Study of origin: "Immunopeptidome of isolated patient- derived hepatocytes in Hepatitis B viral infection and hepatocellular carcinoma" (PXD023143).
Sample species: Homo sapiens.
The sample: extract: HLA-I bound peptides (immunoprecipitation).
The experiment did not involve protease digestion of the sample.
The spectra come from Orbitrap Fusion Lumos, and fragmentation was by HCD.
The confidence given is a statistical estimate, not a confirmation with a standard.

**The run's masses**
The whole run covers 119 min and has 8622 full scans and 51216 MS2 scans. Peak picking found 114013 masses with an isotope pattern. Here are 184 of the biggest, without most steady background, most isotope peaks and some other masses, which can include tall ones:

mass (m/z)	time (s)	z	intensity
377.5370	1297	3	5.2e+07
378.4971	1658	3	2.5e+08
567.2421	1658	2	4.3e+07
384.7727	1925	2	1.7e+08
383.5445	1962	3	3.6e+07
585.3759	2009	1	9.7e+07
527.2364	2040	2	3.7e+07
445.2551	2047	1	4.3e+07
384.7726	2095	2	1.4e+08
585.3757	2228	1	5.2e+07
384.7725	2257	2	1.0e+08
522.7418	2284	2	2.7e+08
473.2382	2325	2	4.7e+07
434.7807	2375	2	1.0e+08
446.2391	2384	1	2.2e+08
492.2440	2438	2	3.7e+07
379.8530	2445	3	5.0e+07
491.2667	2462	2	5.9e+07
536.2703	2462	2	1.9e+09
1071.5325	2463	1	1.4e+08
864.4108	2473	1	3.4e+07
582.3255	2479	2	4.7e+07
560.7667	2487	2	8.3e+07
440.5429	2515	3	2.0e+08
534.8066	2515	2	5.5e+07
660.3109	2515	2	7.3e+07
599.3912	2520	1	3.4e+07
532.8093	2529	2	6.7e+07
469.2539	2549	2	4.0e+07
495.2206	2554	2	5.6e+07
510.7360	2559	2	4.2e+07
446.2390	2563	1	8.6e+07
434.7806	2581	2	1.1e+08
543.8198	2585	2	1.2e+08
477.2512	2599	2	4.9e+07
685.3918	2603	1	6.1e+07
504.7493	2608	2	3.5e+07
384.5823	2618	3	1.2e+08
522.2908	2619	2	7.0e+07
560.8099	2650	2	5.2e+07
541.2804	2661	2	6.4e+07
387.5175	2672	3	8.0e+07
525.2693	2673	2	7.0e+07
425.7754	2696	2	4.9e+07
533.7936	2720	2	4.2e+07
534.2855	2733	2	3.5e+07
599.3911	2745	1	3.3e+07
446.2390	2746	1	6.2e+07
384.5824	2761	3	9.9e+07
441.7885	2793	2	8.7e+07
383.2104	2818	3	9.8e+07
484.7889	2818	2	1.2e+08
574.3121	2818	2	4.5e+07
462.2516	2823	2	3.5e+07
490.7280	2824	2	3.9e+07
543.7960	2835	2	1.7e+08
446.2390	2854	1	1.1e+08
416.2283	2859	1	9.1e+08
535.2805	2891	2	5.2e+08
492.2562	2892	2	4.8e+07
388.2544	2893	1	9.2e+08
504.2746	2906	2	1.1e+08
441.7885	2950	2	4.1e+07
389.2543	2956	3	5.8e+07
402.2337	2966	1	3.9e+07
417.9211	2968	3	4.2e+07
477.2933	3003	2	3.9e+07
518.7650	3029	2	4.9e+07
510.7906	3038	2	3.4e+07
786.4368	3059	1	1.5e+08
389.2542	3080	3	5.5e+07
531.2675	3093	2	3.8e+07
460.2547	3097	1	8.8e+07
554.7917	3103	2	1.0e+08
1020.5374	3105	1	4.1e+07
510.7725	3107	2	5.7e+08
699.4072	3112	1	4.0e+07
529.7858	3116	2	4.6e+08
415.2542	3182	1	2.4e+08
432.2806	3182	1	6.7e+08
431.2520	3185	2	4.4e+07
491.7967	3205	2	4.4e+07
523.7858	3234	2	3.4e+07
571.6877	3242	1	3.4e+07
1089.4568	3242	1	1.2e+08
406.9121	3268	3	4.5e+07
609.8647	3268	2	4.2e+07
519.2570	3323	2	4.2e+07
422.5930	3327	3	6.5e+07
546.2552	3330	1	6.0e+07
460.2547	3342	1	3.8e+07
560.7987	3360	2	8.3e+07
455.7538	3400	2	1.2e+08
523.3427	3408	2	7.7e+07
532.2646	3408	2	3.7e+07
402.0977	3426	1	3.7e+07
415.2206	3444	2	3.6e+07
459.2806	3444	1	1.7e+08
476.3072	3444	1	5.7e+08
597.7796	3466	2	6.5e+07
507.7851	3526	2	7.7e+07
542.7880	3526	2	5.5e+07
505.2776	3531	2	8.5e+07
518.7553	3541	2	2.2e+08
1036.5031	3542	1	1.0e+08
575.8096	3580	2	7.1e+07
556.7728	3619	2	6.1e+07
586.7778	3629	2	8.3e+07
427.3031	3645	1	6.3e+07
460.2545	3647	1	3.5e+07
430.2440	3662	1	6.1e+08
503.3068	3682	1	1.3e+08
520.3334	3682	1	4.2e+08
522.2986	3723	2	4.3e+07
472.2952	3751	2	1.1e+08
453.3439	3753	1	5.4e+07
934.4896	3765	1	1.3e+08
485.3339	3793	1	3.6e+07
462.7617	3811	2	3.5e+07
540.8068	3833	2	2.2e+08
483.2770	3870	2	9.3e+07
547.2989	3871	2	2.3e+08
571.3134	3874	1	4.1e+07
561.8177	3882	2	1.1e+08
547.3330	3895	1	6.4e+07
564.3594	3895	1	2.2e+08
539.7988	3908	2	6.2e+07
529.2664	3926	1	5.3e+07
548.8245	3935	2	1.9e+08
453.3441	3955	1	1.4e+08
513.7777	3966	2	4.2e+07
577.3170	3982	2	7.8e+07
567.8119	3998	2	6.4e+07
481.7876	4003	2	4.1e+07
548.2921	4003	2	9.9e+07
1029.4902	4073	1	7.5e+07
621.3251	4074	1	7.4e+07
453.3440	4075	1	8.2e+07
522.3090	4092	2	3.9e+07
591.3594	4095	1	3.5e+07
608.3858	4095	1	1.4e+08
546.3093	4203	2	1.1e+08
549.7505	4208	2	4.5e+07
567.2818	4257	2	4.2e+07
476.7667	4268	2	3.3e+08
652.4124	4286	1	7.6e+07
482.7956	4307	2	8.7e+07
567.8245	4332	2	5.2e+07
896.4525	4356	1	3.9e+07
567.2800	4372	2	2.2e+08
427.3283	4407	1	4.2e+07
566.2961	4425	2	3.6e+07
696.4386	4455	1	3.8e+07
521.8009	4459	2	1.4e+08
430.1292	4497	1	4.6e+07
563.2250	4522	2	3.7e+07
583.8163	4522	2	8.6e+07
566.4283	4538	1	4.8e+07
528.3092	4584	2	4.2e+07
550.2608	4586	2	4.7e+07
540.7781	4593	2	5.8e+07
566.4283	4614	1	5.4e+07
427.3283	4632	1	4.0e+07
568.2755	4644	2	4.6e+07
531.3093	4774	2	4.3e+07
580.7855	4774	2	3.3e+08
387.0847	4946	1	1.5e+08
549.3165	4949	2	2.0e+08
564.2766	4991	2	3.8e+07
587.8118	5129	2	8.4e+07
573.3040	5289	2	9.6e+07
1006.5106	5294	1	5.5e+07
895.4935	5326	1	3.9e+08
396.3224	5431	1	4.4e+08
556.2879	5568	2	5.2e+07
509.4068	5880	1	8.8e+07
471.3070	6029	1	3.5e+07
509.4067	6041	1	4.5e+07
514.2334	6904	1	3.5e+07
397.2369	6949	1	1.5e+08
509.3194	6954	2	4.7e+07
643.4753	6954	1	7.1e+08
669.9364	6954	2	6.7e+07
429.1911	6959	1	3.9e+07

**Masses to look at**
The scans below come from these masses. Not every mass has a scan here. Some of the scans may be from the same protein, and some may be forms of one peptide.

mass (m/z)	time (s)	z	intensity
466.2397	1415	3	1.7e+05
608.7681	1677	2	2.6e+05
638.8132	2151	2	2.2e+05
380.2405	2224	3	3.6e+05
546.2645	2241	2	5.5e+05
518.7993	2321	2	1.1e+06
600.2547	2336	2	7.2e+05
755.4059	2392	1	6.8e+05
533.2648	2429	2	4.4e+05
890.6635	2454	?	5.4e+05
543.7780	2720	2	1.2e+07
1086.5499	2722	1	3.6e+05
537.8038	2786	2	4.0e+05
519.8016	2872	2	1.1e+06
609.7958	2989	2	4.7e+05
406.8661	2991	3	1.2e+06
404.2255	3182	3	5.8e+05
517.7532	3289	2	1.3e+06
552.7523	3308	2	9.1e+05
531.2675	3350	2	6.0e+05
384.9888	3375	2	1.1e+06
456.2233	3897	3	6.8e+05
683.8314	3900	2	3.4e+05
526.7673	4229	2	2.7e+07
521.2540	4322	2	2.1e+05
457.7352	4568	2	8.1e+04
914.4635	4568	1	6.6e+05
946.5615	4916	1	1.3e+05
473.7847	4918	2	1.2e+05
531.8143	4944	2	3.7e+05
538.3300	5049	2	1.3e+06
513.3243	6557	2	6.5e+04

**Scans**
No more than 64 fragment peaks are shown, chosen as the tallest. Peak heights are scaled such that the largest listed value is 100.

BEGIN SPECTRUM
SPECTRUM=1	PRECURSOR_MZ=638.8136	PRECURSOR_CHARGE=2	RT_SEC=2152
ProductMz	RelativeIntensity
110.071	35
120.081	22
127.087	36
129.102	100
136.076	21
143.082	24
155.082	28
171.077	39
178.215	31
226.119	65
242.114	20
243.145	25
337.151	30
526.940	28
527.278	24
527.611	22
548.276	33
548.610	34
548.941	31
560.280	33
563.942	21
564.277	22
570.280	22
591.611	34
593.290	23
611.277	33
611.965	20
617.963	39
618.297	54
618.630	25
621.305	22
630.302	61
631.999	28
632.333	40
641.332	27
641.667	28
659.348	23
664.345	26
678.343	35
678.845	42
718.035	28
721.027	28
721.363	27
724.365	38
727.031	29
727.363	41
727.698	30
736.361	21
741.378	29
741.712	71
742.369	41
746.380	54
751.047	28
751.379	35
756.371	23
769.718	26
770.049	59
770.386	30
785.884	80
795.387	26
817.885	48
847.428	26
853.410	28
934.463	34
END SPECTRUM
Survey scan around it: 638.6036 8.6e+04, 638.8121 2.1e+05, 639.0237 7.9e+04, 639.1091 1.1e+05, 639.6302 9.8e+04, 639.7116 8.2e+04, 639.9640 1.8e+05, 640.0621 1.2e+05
Call: (-17.03)-QQNKELENKY [90%]
From: Golgin subfamily B member 1 (GOLGB1, Q14789)
Explained peaks: 136.076 = imm(Y) | 548.276 = b(9) 2+ | 611.277 = b(5) | 630.302 = precursor-NH3 2+ | 724.365 = b(6) | 795.387 = y(6) | 853.410 = b(7)

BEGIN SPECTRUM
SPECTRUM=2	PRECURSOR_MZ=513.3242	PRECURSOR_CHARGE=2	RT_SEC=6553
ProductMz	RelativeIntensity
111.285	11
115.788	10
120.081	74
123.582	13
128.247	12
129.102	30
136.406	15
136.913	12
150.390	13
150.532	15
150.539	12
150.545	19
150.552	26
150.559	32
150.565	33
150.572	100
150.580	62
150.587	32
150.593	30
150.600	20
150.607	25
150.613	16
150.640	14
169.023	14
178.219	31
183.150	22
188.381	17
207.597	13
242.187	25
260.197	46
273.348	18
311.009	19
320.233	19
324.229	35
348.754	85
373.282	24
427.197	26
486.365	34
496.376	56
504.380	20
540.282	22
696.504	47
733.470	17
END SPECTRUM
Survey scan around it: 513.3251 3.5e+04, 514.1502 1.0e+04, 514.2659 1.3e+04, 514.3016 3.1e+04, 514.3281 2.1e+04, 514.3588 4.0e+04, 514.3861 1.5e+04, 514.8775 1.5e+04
Call: (-17.03)-QAFPLIIKL [90%]
From: FAST kinase domain-containing protein 3, mitochondrial (FASTKD3, Q14CZ7)
Explained peaks: 120.081 = imm(F) | 242.187 = y(2)-H2O | 260.197 = y(2) | 324.229 = int PLI | 348.754 = y(6) 2+ | 373.282 = y(3) | 427.197 = b(4) | 486.365 = y(4) | 540.282 = b(5) | 696.504 = y(6)

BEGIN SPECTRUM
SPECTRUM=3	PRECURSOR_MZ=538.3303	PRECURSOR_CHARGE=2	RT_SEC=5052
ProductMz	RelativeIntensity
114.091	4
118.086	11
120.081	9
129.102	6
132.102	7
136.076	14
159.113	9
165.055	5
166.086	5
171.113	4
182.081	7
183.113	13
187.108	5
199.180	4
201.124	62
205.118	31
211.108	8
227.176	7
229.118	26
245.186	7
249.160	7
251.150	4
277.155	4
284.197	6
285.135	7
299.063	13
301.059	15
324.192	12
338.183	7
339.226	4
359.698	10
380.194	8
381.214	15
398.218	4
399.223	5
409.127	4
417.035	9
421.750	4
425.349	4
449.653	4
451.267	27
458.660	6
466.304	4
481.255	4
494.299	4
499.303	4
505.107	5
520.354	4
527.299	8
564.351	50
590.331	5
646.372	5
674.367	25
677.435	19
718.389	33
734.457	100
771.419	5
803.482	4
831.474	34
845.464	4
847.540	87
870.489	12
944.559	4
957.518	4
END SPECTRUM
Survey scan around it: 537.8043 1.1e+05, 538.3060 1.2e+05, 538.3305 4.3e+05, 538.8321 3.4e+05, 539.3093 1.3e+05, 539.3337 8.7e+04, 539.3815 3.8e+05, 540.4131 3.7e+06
Call: DIVALYRIL [95%]
From: FAST kinase domain-containing protein 3, mitochondrial (FASTKD3, Q14CZ7)
Explained peaks: 114.091 = y(1)-H2O | 132.102 = y(1) | 136.076 = imm(Y) | 171.113 = int VA | 201.124 = a(2) | 211.108 = b(2)-H2O | 227.176 = y(2)-H2O | 229.118 = b(2) | 245.186 = y(2) | 249.160 = int LY-CO | 277.155 = int LY | 284.197 = int IVA | 381.214 = b(4)-H2O | 399.223 = b(4) | 494.299 = b(5)-H2O | 564.351 = y(4) | 677.435 = y(5) | 803.482 = a(7) | 831.474 = b(7) | 847.540 = y(7) | 944.559 = b(8)

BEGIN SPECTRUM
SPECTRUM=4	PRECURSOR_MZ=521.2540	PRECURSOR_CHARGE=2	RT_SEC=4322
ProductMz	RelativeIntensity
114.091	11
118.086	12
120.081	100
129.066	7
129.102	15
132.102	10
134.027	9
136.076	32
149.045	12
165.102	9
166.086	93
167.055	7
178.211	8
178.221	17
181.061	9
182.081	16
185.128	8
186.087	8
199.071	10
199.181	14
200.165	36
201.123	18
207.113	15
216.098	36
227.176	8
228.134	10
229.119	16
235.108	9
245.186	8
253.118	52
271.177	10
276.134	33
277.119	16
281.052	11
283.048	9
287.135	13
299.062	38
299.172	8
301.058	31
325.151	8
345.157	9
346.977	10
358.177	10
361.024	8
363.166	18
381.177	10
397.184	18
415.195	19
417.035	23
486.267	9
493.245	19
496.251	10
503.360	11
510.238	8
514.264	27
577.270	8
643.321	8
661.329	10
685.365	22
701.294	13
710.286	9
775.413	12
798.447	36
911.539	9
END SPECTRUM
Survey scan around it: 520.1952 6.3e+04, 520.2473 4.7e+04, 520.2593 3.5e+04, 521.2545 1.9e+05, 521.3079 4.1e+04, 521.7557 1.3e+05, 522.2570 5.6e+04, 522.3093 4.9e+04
Call: SQAGAVFQSF [99%]
From: Deoxyribonuclease-2-alpha (DNASE2, O00115)
Explained peaks: 120.081 = imm(F) | 166.086 = y(1) | 199.071 = b(2)-NH3 | 216.098 = b(2) | 228.134 = int GAV | 235.108 = y(2)-H2O | 253.118 = y(2) | 287.135 = b(3) | 299.172 = int AGAV | 363.166 = y(3)-H2O | 381.177 = y(3) | 397.184 = b(5)-H2O | 415.195 = b(5) | 486.267 = a(6) | 496.251 = b(6)-H2O | 510.238 = y(4)-H2O | 514.264 = b(6) | 643.321 = b(7)-H2O | 661.329 = b(7)

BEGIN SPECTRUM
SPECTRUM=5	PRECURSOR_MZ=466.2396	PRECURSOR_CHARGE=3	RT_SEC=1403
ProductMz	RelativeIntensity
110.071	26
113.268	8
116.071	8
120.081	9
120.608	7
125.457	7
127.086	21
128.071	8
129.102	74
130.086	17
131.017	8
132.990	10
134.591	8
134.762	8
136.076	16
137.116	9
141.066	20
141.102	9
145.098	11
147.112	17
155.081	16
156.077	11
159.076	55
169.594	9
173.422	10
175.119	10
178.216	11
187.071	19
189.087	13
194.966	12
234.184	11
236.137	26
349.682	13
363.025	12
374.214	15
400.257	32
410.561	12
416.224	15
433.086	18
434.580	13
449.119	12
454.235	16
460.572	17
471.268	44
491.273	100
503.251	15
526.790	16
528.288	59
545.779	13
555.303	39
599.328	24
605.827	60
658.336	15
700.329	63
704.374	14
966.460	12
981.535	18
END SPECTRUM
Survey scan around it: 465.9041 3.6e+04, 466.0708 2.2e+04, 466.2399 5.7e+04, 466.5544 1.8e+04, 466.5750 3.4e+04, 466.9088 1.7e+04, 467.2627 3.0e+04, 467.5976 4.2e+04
Call: no reliable match

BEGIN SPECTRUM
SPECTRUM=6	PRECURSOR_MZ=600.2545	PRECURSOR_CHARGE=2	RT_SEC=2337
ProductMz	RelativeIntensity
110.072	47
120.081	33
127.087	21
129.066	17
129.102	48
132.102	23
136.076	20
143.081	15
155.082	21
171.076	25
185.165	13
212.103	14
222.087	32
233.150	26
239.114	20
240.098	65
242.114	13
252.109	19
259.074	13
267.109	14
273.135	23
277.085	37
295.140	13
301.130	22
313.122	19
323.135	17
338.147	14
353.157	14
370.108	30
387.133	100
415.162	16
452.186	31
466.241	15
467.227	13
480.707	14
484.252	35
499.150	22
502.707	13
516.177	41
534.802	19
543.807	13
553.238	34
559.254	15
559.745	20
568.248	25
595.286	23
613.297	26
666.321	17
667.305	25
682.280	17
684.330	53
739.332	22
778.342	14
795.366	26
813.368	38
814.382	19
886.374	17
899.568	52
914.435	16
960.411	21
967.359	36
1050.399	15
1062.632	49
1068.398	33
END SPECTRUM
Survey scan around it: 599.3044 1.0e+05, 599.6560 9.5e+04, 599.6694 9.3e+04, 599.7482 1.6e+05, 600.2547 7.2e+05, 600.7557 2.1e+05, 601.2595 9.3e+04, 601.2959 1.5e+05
Call: (-17.03)-QQM(+15.99)EAEHNTL [99%]
From: Golgin subfamily B member 1 (GOLGB1, Q14789)
Explained peaks: 110.072 = imm(H) | 132.102 = y(1) | 212.103 = a(2) | 222.087 = b(2)-H2O | 233.150 = y(2) | 239.114 = int EH-CO | 240.098 = b(2) | 252.109 = int HN | 259.074 = int M(+15.99)E-H2O | 267.109 = int EH | 277.085 = int M(+15.99)E | 323.135 = b(3)-CH4SO | 338.147 = int AEH | 353.157 = int HNT | 370.108 = b(3)-NH3 | 387.133 = b(3) | 466.241 = y(4)-H2O | 467.227 = y(4)-NH3 | 480.707 = y(8) 2+ | 484.252 = y(4) | 499.150 = b(4)-NH3 | 516.177 = b(4) | 595.286 = y(5)-H2O | 613.297 = y(5) | 666.321 = y(6)-H2O | 667.305 = y(6)-NH3 | 684.330 = y(6) | 795.366 = y(7)-H2O | 813.368 = y(7) | 960.411 = y(8) | 967.359 = b(8) | 1050.399 = b(9)-H2O | 1068.398 = b(9)

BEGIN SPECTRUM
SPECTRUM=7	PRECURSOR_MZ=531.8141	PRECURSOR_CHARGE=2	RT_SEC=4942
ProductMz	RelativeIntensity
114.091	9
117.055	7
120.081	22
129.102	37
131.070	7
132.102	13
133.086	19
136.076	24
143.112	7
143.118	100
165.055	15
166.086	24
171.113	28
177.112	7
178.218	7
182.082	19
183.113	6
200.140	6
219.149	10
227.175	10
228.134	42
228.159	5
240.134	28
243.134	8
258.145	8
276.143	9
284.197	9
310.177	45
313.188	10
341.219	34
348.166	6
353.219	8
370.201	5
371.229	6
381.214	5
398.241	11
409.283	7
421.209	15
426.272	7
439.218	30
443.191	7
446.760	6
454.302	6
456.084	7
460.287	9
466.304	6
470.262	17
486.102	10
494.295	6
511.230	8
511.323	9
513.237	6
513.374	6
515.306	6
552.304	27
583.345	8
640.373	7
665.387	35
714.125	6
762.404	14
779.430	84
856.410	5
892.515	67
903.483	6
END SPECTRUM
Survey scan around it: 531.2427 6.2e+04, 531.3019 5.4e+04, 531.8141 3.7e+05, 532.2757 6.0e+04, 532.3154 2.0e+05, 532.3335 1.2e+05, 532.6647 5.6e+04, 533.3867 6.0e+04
Call: GIINLLEKY [99%]
From: Phosphatidylinositol-binding clathrin assembly protein (PICALM, Q13492)
Explained peaks: 136.076 = imm(Y) | 143.118 = a(2) | 171.113 = b(2) | 182.082 = y(1) | 200.140 = int IN-CO | 227.175 = int II | 228.134 = int IN | 240.134 = int EK-H2O | 243.134 = int LE | 258.145 = int EK | 284.197 = b(3) | 310.177 = y(2) | 341.219 = int IIN | 353.219 = int LEK-H2O | 371.229 = int LEK | 381.214 = b(4)-NH3 | 398.241 = b(4) | 421.209 = y(3)-H2O | 439.218 = y(3) | 446.760 = y(7) 2+ | 454.302 = int IINL | 470.262 = int NLLE | 494.295 = b(5)-NH3 | 511.323 = b(5) | 552.304 = y(4) | 665.387 = y(5) | 762.404 = y(6)-NH3 | 779.430 = y(6) | 892.515 = y(7)

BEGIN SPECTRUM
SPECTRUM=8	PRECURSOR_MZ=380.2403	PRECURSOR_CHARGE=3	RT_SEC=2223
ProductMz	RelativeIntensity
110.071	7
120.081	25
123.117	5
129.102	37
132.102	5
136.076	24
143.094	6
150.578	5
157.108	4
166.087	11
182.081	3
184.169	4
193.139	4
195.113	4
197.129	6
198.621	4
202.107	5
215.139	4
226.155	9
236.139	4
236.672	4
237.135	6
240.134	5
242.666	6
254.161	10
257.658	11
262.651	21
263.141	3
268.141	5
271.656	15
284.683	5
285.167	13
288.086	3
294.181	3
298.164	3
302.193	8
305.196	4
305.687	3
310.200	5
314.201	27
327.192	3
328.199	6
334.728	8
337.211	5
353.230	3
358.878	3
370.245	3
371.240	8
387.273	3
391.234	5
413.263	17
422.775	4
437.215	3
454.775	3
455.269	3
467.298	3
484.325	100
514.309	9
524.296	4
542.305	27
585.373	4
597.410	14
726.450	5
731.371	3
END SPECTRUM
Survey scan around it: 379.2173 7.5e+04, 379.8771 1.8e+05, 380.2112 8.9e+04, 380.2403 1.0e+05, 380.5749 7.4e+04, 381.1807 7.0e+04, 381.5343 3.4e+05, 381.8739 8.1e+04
Call: RQKEIPRVL [99%]
From: DNA (cytosine-5)-methyltransferase 1 (DNMT1, P26358)
Explained peaks: 132.102 = y(1) | 198.621 = b(3)-NH3 2+ | 242.666 = y(4) 2+ | 254.161 = int PR | 262.651 = b(4)-H2O 2+ | 263.141 = b(4)-NH3 2+ | 268.141 = b(2)-NH3 | 271.656 = b(4) 2+ | 285.167 = b(2) | 328.199 = b(5) 2+ | 353.230 = int PRV | 370.245 = y(3)-NH3 | 387.273 = y(3) | 413.263 = b(3) | 454.775 = b(7) 2+ | 467.298 = y(4)-NH3 | 484.325 = y(4) | 514.309 = a(4) | 524.296 = b(4)-H2O | 542.305 = b(4) | 597.410 = y(5) | 726.450 = y(6)

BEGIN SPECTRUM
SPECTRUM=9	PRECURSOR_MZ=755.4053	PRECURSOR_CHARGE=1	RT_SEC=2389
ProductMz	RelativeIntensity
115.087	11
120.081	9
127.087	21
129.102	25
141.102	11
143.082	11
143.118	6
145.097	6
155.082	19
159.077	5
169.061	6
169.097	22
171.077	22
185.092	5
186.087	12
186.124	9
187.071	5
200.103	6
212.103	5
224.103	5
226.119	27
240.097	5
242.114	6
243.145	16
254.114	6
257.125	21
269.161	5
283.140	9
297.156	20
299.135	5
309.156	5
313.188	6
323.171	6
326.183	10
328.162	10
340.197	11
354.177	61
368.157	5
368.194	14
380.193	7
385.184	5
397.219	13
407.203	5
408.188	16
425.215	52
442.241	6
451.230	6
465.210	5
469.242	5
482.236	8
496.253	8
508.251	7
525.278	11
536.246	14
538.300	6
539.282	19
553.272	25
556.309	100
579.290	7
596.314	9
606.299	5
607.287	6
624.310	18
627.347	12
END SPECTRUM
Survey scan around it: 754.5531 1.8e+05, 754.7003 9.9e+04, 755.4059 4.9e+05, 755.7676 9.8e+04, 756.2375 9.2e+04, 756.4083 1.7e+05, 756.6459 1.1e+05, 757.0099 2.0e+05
Call: PGAAGAQAL [75%]; or AGAPAGQAL [15%]
Another sequence also explains some of the peaks.
Explained peaks under the best match: 127.087 = a(2) | 155.082 = b(2) | 200.103 = int GAA | 226.119 = b(3) | 257.125 = int GAQ | 269.161 = a(4) | 297.156 = b(4) | 313.188 = y(3)-H2O | 326.183 = a(5) | 328.162 = int AGAQ | 354.177 = b(5) | 397.219 = a(6) | 407.203 = b(6)-H2O | 425.215 = b(6) | 525.278 = a(7) | 536.246 = b(7)-NH3 | 553.272 = b(7) | 596.314 = a(8) | 606.299 = b(8)-H2O | 607.287 = b(8)-NH3 | 624.310 = b(8)

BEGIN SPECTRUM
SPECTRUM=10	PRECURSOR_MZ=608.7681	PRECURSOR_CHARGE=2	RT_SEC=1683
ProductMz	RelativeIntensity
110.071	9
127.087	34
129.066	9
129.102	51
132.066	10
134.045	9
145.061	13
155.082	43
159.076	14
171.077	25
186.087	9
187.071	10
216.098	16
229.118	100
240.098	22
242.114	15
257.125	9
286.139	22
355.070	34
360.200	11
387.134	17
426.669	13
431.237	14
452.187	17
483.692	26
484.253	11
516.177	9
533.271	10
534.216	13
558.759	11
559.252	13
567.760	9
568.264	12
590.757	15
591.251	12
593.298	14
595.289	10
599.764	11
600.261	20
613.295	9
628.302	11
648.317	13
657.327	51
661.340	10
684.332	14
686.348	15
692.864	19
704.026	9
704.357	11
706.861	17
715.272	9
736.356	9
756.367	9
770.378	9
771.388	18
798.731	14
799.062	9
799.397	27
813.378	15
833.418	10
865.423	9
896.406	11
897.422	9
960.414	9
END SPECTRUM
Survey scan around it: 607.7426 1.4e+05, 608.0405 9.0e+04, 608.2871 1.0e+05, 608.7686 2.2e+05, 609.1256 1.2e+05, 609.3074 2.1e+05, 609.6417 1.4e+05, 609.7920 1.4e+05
Relative to scan 6, this peptide measures about 17.03 Da heavier. Recurring here: scan 6's y(4), y(5), y(6), y(7) and y(8). Shifted by that mass: that scan's b(2) to 257.125.
Call: QQM(+15.99)EAEHNTL [99%]
From: Golgin subfamily B member 1 (GOLGB1, Q14789)
Explained peaks: 110.071 = imm(H) | 240.098 = b(2)-NH3 | 257.125 = b(2) | 387.134 = b(3)-NH3 | 426.669 = b(7)-H2O 2+ | 452.187 = int AEHN | 483.692 = b(8)-H2O 2+ | 484.253 = y(4) | 516.177 = b(4)-NH3 | 534.216 = b(9)-H2O 2+ | 595.289 = y(5)-H2O | 599.764 = precursor-H2O 2+ | 600.261 = precursor-NH3 2+ | 613.295 = y(5) | 684.332 = y(6) | 715.272 = b(6)-H2O | 813.378 = y(7) | 960.414 = y(8)

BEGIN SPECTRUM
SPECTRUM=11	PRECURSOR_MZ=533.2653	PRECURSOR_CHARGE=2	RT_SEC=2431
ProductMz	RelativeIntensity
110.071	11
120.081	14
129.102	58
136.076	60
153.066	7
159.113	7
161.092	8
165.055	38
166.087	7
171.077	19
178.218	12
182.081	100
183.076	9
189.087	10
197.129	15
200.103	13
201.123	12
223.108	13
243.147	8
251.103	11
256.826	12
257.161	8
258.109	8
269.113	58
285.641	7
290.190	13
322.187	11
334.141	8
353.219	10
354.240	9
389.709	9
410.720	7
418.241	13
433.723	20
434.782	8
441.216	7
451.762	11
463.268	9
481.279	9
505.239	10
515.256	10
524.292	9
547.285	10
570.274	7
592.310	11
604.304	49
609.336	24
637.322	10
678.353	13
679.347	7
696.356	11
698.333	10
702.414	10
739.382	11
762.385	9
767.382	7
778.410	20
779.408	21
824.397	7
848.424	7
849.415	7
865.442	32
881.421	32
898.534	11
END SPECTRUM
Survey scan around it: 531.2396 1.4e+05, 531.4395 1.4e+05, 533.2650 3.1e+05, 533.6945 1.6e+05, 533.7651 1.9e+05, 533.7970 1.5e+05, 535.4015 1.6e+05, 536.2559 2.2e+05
Call: (-17.03)-QIKQQSTSY [99%]
From: Thyroid receptor-interacting protein 11 (TRIP11, Q15643)
Explained peaks: 136.076 = imm(Y) | 182.081 = y(1) | 197.129 = a(2) | 251.103 = y(2)-H2O | 269.113 = y(2) | 353.219 = b(3) | 433.723 = b(8)-H2O 2+ | 463.268 = b(4)-H2O | 481.279 = b(4) | 592.310 = b(5)-NH3 | 609.336 = b(5) | 678.353 = b(6)-H2O | 679.347 = b(6)-NH3 | 779.408 = b(7)-H2O

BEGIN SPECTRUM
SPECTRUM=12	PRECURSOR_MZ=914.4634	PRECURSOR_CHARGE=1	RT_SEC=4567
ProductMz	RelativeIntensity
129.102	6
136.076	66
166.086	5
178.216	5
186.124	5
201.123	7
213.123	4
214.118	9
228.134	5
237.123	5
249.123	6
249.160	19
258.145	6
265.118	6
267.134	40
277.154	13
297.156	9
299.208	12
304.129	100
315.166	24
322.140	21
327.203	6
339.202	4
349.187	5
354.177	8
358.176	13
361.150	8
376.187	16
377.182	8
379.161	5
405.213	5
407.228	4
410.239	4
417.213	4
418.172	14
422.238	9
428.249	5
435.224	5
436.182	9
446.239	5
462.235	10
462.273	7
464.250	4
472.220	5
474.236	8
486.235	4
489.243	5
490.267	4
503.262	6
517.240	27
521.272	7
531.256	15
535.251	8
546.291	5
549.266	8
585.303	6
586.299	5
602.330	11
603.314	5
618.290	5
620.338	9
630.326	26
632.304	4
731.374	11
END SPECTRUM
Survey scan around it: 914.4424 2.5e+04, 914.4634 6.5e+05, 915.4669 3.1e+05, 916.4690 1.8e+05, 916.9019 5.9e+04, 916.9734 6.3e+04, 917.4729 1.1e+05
Call: GTYIGGVTF [99%]
From: NAD(P) transhydrogenase, mitochondrial (NNT, Q13423)
Explained peaks: 136.076 = imm(Y) | 166.086 = y(1) | 214.118 = int GGV | 228.134 = int IGG | 249.123 = y(2)-H2O | 258.145 = int GVT | 267.134 = y(2) | 315.166 = int GGVT | 322.140 = b(3) | 327.203 = int IGGV | 405.213 = y(4)-H2O | 407.228 = a(4) | 417.213 = b(4)-H2O | 435.224 = b(4) | 462.235 = y(5)-H2O | 474.236 = b(5)-H2O | 521.272 = a(6) | 531.256 = b(6)-H2O | 549.266 = b(6) | 630.326 = b(7)-H2O | 731.374 = b(8)-H2O

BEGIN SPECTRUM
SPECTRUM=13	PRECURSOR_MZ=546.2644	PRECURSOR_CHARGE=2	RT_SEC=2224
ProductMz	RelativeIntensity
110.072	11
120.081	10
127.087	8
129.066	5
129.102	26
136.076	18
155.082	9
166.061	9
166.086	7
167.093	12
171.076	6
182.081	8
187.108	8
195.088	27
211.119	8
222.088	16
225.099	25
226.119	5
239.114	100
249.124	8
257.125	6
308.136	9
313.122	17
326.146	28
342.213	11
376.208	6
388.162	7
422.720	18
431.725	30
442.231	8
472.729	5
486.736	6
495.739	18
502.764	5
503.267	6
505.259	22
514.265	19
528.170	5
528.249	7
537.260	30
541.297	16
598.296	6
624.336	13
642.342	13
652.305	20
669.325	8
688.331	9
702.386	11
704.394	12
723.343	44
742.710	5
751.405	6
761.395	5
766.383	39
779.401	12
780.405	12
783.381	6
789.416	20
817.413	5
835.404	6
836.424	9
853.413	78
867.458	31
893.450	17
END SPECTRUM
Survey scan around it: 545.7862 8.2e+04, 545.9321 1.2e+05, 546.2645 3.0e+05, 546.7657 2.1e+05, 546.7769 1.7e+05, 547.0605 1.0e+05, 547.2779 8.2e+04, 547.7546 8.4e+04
Call: THSPKEVM(+15.99)F [99%]
From: Serine/threonine-protein phosphatase 2A 56 kDa regulatory subunit gamma isoform (PPP2R5C, Q13362) (or a close relative)
Explained peaks: 110.072 = imm(H) | 120.081 = imm(F) | 166.086 = y(1) | 211.119 = a(2) | 225.099 = int HS | 239.114 = b(2) | 249.124 = y(2)-CH4SO | 308.136 = b(3)-H2O | 313.122 = y(2) | 326.146 = b(3) | 442.231 = int SPKE | 486.736 = y(8)-H2O 2+ | 495.739 = y(8) 2+ | 514.265 = precursor-CH4SO 2+ | 537.260 = precursor-H2O 2+ | 652.305 = y(5)-NH3 | 669.325 = y(5) | 702.386 = y(6)-CH4SO | 751.405 = a(7) | 761.395 = b(7)-H2O | 766.383 = y(6) | 779.401 = b(7) | 789.416 = y(7)-CH4SO | 835.404 = y(7)-H2O | 853.413 = y(7)

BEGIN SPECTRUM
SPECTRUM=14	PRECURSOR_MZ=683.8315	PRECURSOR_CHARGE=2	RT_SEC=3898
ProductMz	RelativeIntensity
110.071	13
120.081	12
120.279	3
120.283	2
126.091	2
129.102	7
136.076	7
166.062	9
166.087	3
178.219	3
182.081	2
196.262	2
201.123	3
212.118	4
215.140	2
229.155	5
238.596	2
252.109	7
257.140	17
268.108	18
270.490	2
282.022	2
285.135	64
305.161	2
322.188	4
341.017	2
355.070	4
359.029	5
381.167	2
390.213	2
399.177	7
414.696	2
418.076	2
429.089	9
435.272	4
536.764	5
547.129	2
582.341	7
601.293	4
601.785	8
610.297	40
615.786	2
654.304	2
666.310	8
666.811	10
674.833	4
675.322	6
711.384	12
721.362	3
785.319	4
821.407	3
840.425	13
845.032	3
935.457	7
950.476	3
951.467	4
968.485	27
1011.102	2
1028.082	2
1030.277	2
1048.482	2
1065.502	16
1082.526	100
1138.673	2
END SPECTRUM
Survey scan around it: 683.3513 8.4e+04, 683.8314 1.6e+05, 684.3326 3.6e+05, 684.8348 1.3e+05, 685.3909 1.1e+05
Call: FHNQEEFLRF [99%]
From: HLA class II histocompatibility antigen, DR beta 3 chain (HLA-DRB3, P79483)
Explained peaks: 110.071 = imm(H) | 120.081 = imm(F) | 166.087 = y(1) | 252.109 = int HN | 257.140 = a(2) | 285.135 = b(2) | 305.161 = y(2)-NH3 | 322.188 = y(2) | 381.167 = b(3)-H2O | 399.177 = b(3) | 435.272 = y(3) | 582.341 = y(4) | 601.293 = b(9) 2+ | 601.785 = y(9)-NH3 2+ | 610.297 = y(9) 2+ | 675.322 = precursor-NH3 2+ | 711.384 = y(5) | 785.319 = b(6) | 840.425 = y(6) | 950.476 = y(7)-H2O | 951.467 = y(7)-NH3 | 968.485 = y(7) | 1065.502 = y(8)-NH3 | 1082.526 = y(8)

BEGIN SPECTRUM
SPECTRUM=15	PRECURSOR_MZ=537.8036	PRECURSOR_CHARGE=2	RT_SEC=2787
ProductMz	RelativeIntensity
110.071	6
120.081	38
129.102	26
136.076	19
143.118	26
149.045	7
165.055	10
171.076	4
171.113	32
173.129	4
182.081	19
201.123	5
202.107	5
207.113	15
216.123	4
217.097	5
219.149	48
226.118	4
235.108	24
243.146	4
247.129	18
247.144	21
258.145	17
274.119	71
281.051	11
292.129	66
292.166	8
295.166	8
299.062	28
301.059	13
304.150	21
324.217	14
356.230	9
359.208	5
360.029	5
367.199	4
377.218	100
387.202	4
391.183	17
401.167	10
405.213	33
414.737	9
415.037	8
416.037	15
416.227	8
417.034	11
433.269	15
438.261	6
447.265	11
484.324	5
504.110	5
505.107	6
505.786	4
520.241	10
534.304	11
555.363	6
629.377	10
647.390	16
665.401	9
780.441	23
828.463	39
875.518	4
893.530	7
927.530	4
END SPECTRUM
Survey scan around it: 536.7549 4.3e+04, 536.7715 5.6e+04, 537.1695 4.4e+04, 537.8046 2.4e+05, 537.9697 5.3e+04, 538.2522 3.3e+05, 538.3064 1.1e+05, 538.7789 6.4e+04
Call: FVYKGGKIY [99%]
From: Rab GDP dissociation inhibitor beta (GDI2, P50395) (or a close relative)
Explained peaks: 120.081 = imm(F) | 136.076 = imm(Y) | 182.081 = y(1) | 219.149 = a(2) | 243.146 = int KGG | 247.144 = b(2) | 295.166 = y(2) | 356.230 = int GGKI | 414.737 = y(7) 2+ | 438.261 = b(8)-H2O 2+ | 447.265 = b(8) 2+ | 665.401 = y(6) | 780.441 = b(7) | 828.463 = y(7) | 875.518 = b(8)-H2O | 893.530 = b(8) | 927.530 = y(8)

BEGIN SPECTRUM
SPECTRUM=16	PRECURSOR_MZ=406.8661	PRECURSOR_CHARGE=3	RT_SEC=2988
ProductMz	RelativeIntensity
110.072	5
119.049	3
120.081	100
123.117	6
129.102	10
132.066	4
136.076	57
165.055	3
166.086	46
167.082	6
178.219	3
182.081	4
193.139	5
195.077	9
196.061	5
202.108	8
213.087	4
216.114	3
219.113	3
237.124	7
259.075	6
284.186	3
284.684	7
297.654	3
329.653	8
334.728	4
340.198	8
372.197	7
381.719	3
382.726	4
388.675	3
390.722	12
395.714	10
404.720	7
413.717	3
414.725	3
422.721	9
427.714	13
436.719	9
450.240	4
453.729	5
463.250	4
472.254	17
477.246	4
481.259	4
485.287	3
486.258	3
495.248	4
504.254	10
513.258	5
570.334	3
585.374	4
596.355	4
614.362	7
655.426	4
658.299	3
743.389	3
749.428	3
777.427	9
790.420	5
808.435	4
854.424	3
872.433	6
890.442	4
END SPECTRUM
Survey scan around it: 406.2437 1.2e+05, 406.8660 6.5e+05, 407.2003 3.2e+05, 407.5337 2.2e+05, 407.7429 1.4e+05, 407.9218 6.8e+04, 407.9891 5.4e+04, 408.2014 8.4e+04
Call: EM(+15.99)KDRITYF [90%]
From: Dedicator of cytokinesis protein 7 (DOCK7, Q96N67)
Explained peaks: 120.081 = imm(F) | 136.076 = imm(Y) | 166.086 = y(1) | 213.087 = b(2)-CH4SO | 259.075 = b(2)-H2O | 329.653 = b(5)-H2O 2+ | 436.719 = b(7)-H2O 2+ | 463.250 = y(7)-NH3 2+ | 658.299 = b(5)-H2O | 872.433 = b(7)-H2O | 890.442 = b(7)

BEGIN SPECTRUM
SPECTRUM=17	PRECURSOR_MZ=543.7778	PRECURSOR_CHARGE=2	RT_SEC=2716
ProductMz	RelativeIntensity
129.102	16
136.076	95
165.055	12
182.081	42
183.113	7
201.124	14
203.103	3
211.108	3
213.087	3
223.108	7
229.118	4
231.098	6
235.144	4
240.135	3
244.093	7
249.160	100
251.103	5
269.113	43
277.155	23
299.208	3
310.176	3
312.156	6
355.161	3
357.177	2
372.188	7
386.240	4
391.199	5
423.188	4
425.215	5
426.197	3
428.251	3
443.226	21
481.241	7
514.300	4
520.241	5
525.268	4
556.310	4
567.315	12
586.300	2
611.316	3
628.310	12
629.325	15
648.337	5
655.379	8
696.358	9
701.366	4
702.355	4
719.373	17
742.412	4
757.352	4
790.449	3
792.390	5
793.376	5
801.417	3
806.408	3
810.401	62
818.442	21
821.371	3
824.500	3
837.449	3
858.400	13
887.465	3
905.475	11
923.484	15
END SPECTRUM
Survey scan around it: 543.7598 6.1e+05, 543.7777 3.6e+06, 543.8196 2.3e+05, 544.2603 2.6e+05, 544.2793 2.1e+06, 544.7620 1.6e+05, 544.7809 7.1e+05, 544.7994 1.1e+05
Call: YLNEKAVSY [99%]
From: Phosphatidylinositol-binding clathrin assembly protein (PICALM, Q13492)
Explained peaks: 136.076 = imm(Y) | 182.081 = y(1) | 244.093 = int NE | 249.160 = a(2) | 251.103 = y(2)-H2O | 269.113 = y(2) | 277.155 = b(2) | 299.208 = int KAV | 357.177 = int LNE | 372.188 = int NEK | 386.240 = int KAVS | 391.199 = b(3) | 428.251 = int EKAV | 443.226 = int NEKA | 520.241 = b(4) | 567.315 = y(5) | 648.337 = b(5) | 696.358 = y(6) | 701.366 = b(6)-H2O | 719.373 = b(6) | 790.449 = a(7) | 792.390 = y(7)-H2O | 793.376 = y(7)-NH3 | 801.417 = b(7)-NH3 | 810.401 = y(7) | 818.442 = b(7) | 887.465 = b(8)-H2O | 905.475 = b(8) | 923.484 = y(8)

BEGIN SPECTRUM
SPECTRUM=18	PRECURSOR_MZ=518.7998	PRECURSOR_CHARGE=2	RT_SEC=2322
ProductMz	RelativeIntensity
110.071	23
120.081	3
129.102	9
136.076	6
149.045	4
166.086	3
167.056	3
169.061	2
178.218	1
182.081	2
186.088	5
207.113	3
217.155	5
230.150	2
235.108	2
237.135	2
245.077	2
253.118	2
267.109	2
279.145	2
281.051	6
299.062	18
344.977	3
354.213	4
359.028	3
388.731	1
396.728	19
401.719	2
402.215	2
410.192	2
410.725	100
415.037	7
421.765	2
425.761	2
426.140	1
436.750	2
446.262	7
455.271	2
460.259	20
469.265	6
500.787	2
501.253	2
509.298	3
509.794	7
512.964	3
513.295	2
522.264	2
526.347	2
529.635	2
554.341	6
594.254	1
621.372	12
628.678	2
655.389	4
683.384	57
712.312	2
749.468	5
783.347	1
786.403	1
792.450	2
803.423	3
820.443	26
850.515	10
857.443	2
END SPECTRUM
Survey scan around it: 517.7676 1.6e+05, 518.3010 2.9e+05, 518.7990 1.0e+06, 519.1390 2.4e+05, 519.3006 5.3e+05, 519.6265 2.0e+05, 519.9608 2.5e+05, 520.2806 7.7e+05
Call: RQIGVEHVV [99%]
From: Elongation factor Tu, mitochondrial (TUFM, P49411)
Explained peaks: 110.071 = imm(H) | 217.155 = y(2) | 237.135 = int HV | 267.109 = int EH | 354.213 = y(3) | 401.719 = b(7)-H2O 2+ | 402.215 = b(7)-NH3 2+ | 410.725 = b(7) 2+ | 455.271 = b(4) | 460.259 = b(8) 2+ | 509.794 = precursor-H2O 2+ | 526.347 = a(5) | 554.341 = b(5) | 655.389 = a(6) | 683.384 = b(6) | 792.450 = a(7) | 803.423 = b(7)-NH3 | 820.443 = b(7)

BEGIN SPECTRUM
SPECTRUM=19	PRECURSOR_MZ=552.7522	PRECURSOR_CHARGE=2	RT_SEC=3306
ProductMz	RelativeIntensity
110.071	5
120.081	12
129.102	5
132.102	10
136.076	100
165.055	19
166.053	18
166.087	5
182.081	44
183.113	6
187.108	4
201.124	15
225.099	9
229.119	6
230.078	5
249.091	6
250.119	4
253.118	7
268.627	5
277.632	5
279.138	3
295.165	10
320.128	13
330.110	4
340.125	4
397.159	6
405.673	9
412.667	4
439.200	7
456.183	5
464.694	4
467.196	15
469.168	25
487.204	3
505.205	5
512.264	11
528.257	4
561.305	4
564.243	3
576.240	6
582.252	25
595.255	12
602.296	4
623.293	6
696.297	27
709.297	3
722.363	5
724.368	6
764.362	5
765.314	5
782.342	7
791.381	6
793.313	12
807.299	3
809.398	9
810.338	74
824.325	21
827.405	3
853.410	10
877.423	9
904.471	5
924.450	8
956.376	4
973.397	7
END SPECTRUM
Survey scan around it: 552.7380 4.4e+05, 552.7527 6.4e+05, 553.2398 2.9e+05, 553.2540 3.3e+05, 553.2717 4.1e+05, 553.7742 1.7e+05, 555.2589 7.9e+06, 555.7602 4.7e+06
Call: SHDEINNYL [99%]
From: Golgin subfamily B member 1 (GOLGB1, Q14789)
Explained peaks: 110.071 = imm(H) | 132.102 = y(1) | 136.076 = imm(Y) | 225.099 = b(2) | 295.165 = y(2) | 340.125 = b(3) | 397.159 = b(7)-NH3 2+ | 405.673 = b(7) 2+ | 469.168 = b(4) | 487.204 = b(8) 2+ | 564.243 = b(5)-H2O | 582.252 = b(5) | 696.297 = b(6) | 782.342 = a(7) | 793.313 = b(7)-NH3 | 810.338 = b(7) | 956.376 = b(8)-NH3 | 973.397 = b(8)
Likely co-fragmented peptide: TM(+15.99)AFQNDVY/2 at m/z 552.74, with 182.081 = y(1) | 249.091 = b(2) | 320.128 = b(3) | 467.196 = b(4) | 595.255 = b(5) | 709.297 = b(6) | 824.325 = b(7)

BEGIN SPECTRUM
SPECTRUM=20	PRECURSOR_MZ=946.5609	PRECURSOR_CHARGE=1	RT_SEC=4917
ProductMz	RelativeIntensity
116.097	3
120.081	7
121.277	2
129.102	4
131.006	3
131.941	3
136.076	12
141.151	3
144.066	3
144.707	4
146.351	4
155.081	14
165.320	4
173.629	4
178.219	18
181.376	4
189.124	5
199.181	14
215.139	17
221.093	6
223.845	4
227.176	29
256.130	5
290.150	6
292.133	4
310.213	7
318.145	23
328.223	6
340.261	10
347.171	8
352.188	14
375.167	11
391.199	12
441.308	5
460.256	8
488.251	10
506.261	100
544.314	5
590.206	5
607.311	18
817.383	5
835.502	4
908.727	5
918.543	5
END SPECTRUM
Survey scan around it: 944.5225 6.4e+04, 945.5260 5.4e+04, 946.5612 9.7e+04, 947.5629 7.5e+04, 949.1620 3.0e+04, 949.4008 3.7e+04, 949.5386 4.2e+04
Call: IIITPGYGL [99%]
From: NAD(P) transhydrogenase, mitochondrial (NNT, Q13423)
Explained peaks: 136.076 = imm(Y) | 155.081 = int PG | 189.124 = y(2) | 199.181 = a(2) | 215.139 = int IT | 221.093 = int GY | 227.176 = b(2) | 256.130 = int TPG | 310.213 = int IIT-H2O | 318.145 = int PGY | 328.223 = int IIT | 340.261 = b(3) | 352.188 = y(3) | 375.167 = int PGYG | 391.199 = y(4)-H2O | 441.308 = b(4) | 506.261 = y(5) | 607.311 = y(6)

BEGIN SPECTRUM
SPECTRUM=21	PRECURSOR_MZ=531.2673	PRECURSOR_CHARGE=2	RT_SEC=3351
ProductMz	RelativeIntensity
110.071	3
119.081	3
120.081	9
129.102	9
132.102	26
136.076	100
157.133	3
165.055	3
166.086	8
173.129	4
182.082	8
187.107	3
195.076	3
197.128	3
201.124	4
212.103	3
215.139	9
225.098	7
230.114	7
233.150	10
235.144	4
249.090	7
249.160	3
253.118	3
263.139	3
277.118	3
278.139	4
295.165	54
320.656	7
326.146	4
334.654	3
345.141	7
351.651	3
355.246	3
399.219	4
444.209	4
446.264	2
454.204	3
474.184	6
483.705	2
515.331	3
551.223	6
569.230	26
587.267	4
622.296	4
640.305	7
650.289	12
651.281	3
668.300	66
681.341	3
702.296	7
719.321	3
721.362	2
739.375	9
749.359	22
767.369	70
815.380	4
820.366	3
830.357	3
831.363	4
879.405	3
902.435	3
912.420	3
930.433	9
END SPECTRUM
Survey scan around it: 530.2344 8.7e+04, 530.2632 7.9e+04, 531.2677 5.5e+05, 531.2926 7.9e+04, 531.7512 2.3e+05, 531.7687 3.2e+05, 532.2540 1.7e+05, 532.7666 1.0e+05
Call: SHTQDVVYL [99%]
From: Thyroid receptor-interacting protein 11 (TRIP11, Q15643)
Explained peaks: 110.071 = imm(H) | 132.102 = y(1) | 136.076 = imm(Y) | 212.103 = int TQ-H2O | 225.098 = b(2) | 230.114 = int TQ | 235.144 = int VY-CO | 263.139 = int VY | 295.165 = y(2) | 326.146 = b(3) | 334.654 = b(6) 2+ | 345.141 = int TQD | 444.209 = int TQDV | 454.204 = b(4) | 551.223 = b(5)-H2O | 569.230 = b(5) | 640.305 = a(6) | 650.289 = b(6)-H2O | 668.300 = b(6) | 739.375 = a(7) | 749.359 = b(7)-H2O | 767.369 = b(7) | 902.435 = a(8) | 912.420 = b(8)-H2O | 930.433 = b(8)

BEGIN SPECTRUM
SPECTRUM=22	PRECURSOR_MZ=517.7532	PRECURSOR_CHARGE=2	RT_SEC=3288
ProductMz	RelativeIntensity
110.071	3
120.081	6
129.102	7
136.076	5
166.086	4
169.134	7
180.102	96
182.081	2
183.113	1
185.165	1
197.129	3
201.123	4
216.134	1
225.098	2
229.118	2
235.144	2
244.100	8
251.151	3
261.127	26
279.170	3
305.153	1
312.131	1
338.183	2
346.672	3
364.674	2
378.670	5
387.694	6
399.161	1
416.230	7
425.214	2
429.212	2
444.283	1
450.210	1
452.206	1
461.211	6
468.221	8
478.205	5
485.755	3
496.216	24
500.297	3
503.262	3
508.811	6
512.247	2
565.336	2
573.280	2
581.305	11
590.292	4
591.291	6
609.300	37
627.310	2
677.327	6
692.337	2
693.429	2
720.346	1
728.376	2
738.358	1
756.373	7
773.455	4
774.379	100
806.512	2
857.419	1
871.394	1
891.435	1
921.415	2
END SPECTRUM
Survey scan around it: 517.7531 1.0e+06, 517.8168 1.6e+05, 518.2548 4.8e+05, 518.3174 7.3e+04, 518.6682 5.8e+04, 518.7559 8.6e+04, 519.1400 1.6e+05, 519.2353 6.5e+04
Call: IM(+15.99)PSSSHLF [99%]
From: 5'-3' exoribonuclease 1 (XRN1, Q8IZH2)
Explained peaks: 110.071 = imm(H) | 120.081 = imm(F) | 166.086 = y(1) | 197.129 = b(2)-CH4SO | 261.127 = b(2) | 279.170 = y(2) | 312.131 = int SSH | 338.183 = int SHL | 378.670 = b(7) 2+ | 387.694 = y(7) 2+ | 399.161 = int SSSH | 416.230 = y(3) | 425.214 = int SSHL | 429.212 = y(8)-CH4SO 2+ | 452.206 = y(8)-H2O 2+ | 461.211 = y(8) 2+ | 485.755 = precursor-CH4SO 2+ | 496.216 = int PSSSH | 503.262 = y(4) | 590.292 = y(5) | 609.300 = int PSSSHL | 677.327 = y(6) | 692.337 = b(7)-CH4SO | 756.373 = y(7)-H2O | 774.379 = y(7) | 857.419 = y(8)-CH4SO | 921.415 = y(8)

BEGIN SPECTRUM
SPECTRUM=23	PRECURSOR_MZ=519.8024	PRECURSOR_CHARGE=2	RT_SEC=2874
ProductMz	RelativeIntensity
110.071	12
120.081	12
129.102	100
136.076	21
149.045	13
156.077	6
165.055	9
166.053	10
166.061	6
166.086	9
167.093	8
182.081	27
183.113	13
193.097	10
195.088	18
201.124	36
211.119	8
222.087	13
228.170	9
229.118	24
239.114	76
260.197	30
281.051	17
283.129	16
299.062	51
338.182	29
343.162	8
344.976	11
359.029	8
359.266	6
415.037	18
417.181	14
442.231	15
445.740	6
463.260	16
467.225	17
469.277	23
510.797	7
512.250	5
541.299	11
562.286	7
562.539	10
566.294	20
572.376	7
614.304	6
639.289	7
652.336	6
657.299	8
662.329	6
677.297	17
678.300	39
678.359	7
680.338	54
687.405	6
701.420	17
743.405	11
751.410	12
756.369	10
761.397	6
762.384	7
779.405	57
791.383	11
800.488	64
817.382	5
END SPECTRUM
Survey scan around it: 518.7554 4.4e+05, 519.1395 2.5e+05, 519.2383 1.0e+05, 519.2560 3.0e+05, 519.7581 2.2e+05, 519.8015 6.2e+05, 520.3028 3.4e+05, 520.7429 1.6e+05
Call: THVEVNVKI [99%]
From: Netrin-4 (NTN4, Q9HB63)
Explained peaks: 110.071 = imm(H) | 211.119 = a(2) | 239.114 = b(2) | 260.197 = y(2) | 338.182 = b(3) | 343.162 = int EVN | 359.266 = y(3) | 442.231 = int VEVN | 445.740 = b(8)-NH3 2+ | 467.225 = b(4) | 469.277 = y(8) 2+ | 510.797 = precursor-H2O 2+ | 566.294 = b(5) | 572.376 = y(5) | 662.329 = b(6)-H2O | 680.338 = b(6) | 701.420 = y(6) | 751.410 = a(7) | 761.397 = b(7)-H2O | 762.384 = b(7)-NH3 | 779.405 = b(7) | 800.488 = y(7)

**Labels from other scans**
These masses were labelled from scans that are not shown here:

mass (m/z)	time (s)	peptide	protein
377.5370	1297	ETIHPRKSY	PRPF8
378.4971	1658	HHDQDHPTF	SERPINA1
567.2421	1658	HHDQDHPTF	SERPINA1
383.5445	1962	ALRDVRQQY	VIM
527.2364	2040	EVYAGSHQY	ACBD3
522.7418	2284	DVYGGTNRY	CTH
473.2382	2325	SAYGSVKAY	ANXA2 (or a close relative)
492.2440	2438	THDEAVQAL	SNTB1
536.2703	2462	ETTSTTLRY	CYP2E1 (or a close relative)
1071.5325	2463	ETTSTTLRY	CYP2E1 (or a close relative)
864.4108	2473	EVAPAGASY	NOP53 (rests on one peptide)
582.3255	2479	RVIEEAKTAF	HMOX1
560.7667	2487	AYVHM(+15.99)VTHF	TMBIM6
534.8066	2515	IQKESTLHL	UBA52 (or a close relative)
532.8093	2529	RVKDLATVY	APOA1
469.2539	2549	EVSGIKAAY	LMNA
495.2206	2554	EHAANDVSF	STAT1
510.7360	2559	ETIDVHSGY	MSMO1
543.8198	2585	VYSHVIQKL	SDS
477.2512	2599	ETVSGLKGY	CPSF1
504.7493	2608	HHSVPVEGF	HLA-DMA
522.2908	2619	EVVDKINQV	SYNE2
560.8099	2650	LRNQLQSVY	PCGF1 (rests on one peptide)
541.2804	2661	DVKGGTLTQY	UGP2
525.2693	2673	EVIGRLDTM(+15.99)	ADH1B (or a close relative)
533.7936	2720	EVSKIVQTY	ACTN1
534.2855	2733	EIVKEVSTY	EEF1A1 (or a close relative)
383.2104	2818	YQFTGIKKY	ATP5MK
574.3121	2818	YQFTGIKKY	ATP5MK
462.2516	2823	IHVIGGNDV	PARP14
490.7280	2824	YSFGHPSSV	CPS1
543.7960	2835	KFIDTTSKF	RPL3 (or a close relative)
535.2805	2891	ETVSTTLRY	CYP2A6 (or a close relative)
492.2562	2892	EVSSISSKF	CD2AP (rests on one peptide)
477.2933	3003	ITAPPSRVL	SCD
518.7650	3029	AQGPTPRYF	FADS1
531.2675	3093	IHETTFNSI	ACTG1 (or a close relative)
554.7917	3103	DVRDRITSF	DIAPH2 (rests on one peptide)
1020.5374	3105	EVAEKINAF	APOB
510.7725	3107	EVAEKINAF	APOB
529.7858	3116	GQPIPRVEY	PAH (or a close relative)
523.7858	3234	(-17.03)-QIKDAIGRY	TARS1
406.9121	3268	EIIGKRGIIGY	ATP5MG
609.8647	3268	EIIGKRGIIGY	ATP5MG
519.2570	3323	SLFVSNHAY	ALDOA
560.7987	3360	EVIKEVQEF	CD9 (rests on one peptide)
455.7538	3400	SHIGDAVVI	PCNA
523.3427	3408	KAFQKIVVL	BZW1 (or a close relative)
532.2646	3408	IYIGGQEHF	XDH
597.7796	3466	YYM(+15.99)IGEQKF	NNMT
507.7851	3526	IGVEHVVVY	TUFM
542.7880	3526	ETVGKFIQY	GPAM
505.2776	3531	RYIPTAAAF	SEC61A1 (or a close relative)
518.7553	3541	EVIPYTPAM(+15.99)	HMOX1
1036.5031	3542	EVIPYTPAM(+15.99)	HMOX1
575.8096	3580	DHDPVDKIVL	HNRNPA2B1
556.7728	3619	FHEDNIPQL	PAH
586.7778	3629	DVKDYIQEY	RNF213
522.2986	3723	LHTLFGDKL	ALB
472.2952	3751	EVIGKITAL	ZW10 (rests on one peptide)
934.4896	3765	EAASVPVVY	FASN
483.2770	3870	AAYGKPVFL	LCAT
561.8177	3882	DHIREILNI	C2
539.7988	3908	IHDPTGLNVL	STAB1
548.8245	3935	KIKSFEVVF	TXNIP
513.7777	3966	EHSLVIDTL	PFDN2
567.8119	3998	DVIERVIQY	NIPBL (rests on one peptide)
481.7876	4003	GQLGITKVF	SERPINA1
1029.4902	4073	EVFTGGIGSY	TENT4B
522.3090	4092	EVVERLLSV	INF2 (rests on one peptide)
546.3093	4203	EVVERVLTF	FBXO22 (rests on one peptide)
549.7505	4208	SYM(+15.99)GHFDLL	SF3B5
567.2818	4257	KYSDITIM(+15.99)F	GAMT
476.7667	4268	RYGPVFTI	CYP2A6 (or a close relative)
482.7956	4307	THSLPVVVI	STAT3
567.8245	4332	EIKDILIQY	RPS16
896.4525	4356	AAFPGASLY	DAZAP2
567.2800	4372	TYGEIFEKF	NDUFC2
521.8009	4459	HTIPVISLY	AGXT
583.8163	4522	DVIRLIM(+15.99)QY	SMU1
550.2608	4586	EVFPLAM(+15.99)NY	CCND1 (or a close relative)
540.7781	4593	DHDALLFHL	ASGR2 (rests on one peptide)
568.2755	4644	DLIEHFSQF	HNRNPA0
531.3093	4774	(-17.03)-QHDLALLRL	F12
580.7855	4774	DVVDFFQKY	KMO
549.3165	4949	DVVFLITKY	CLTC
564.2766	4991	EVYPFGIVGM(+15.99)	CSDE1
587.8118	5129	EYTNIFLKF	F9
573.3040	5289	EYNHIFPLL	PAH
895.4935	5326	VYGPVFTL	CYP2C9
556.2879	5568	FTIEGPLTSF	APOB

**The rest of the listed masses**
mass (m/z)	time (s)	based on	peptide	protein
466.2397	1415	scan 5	no label	-
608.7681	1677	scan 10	QQM(+15.99)EAEHNTL	GOLGB1
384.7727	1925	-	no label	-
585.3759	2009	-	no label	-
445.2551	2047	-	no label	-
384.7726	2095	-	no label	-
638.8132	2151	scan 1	(-17.03)-QQNKELENKY	GOLGB1
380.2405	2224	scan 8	RQKEIPRVL	DNMT1
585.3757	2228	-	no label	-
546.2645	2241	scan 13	THSPKEVM(+15.99)F	PPP2R5C (or a close relative)
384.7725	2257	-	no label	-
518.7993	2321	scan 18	RQIGVEHVV	TUFM
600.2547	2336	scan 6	(-17.03)-QQM(+15.99)EAEHNTL	GOLGB1
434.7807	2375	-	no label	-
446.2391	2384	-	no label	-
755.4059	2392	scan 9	PGAAGAQAL (uncertain)	-
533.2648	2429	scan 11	(-17.03)-QIKQQSTSY	TRIP11
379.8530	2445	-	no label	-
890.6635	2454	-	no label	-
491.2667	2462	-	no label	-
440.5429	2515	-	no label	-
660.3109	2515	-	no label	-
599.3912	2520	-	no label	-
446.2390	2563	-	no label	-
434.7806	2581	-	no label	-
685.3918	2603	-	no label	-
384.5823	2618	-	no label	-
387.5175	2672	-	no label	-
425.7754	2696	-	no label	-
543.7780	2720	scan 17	YLNEKAVSY	PICALM
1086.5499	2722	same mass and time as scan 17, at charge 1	YLNEKAVSY	PICALM
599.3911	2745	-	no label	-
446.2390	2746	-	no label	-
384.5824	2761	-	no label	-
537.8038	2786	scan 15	FVYKGGKIY	GDI2 (or a close relative)
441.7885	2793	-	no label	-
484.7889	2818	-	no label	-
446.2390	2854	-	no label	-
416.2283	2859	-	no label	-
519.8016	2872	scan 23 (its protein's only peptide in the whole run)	THVEVNVKI	NTN4 (rests on one peptide)
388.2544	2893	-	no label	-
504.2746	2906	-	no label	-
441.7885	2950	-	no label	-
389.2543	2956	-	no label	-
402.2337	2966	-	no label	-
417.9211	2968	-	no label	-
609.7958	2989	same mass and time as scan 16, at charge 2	EM(+15.99)KDRITYF	DOCK7
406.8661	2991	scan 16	EM(+15.99)KDRITYF	DOCK7
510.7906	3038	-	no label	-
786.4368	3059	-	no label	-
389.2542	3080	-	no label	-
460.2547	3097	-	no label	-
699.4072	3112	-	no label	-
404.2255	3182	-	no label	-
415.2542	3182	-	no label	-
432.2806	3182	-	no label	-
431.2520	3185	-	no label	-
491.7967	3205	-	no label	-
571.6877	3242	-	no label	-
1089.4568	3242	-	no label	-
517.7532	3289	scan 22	IM(+15.99)PSSSHLF	XRN1
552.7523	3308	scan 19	SHDEINNYL	GOLGB1
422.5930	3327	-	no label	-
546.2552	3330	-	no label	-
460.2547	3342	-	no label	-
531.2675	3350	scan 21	SHTQDVVYL	TRIP11
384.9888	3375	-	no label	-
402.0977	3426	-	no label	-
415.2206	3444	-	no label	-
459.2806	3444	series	likely an ethoxylated polymer, in a series 44.026 Da apart in neutral mass	-
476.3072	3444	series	likely an ethoxylated polymer, in a series 44.026 Da apart in neutral mass	-
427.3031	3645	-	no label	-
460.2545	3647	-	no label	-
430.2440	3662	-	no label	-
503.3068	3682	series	likely an ethoxylated polymer, in a series 44.026 Da apart in neutral mass	-
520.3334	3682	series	likely an ethoxylated polymer, in a series 44.026 Da apart in neutral mass	-
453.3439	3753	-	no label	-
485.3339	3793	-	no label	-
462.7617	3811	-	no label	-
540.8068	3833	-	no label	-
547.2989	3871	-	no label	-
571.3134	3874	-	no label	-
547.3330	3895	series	likely an ethoxylated polymer, in a series 44.026 Da apart in neutral mass	-
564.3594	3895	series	likely an ethoxylated polymer, in a series 44.026 Da apart in neutral mass	-
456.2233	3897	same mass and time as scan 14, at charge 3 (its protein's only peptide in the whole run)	FHNQEEFLRF	HLA-DRB3 (rests on one peptide)
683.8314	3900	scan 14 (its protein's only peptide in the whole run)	FHNQEEFLRF	HLA-DRB3 (rests on one peptide)
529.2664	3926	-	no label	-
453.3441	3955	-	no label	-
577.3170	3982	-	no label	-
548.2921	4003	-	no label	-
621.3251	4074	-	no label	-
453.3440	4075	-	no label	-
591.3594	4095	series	likely an ethoxylated polymer, in a series 44.026 Da apart in neutral mass	-
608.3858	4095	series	likely an ethoxylated polymer, in a series 44.026 Da apart in neutral mass	-
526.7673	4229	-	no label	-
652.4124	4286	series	likely an ethoxylated polymer, in a series 44.026 Da apart in neutral mass	-
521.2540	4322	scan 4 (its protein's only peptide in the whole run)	SQAGAVFQSF	DNASE2 (rests on one peptide)
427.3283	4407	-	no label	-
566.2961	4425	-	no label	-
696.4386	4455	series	likely an ethoxylated polymer, in a series 44.026 Da apart in neutral mass	-
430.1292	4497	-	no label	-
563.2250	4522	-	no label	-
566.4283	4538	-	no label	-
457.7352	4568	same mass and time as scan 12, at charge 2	GTYIGGVTF	NNT
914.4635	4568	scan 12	GTYIGGVTF	NNT
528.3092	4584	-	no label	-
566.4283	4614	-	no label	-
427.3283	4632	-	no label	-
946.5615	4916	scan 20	IIITPGYGL	NNT
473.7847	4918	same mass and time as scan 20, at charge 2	IIITPGYGL	NNT
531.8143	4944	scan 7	GIINLLEKY	PICALM
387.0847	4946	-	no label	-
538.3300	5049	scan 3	DIVALYRIL	FASTKD3
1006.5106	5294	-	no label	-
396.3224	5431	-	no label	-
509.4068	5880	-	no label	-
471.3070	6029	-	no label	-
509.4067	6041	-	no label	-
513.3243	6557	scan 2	(-17.03)-QAFPLIIKL	FASTKD3
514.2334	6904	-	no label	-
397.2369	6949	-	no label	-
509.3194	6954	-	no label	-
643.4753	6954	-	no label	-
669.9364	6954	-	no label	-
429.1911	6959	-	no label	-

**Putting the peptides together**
- Scans 1, 6, 10 and 19: 3 peptides of Golgin subfamily B member 1 (GOLGB1, Q14789). These scans cover residues 297-306, 1831-1839 and 2560-2569 of its 3259 residues.
- Scans 2 and 3: 2 peptides of FAST kinase domain-containing protein 3, mitochondrial (FASTKD3, Q14CZ7). These scans cover residues 255-263 and 310-318 of its 662 residues.
- Scans 7 and 17: 2 peptides of Phosphatidylinositol-binding clathrin assembly protein (PICALM, Q13492). These scans cover residues 130-138 and 214-222 of its 652 residues.
- Scans 11 and 21: 2 peptides of Thyroid receptor-interacting protein 11 (TRIP11, Q15643). These scans cover residues 88-96 and 1079-1087 of its 1979 residues.
- Scans 12 and 20: 2 peptides of NAD(P) transhydrogenase, mitochondrial (NNT, Q13423). These scans cover residues 745-753 and 927-935 of its 1086 residues.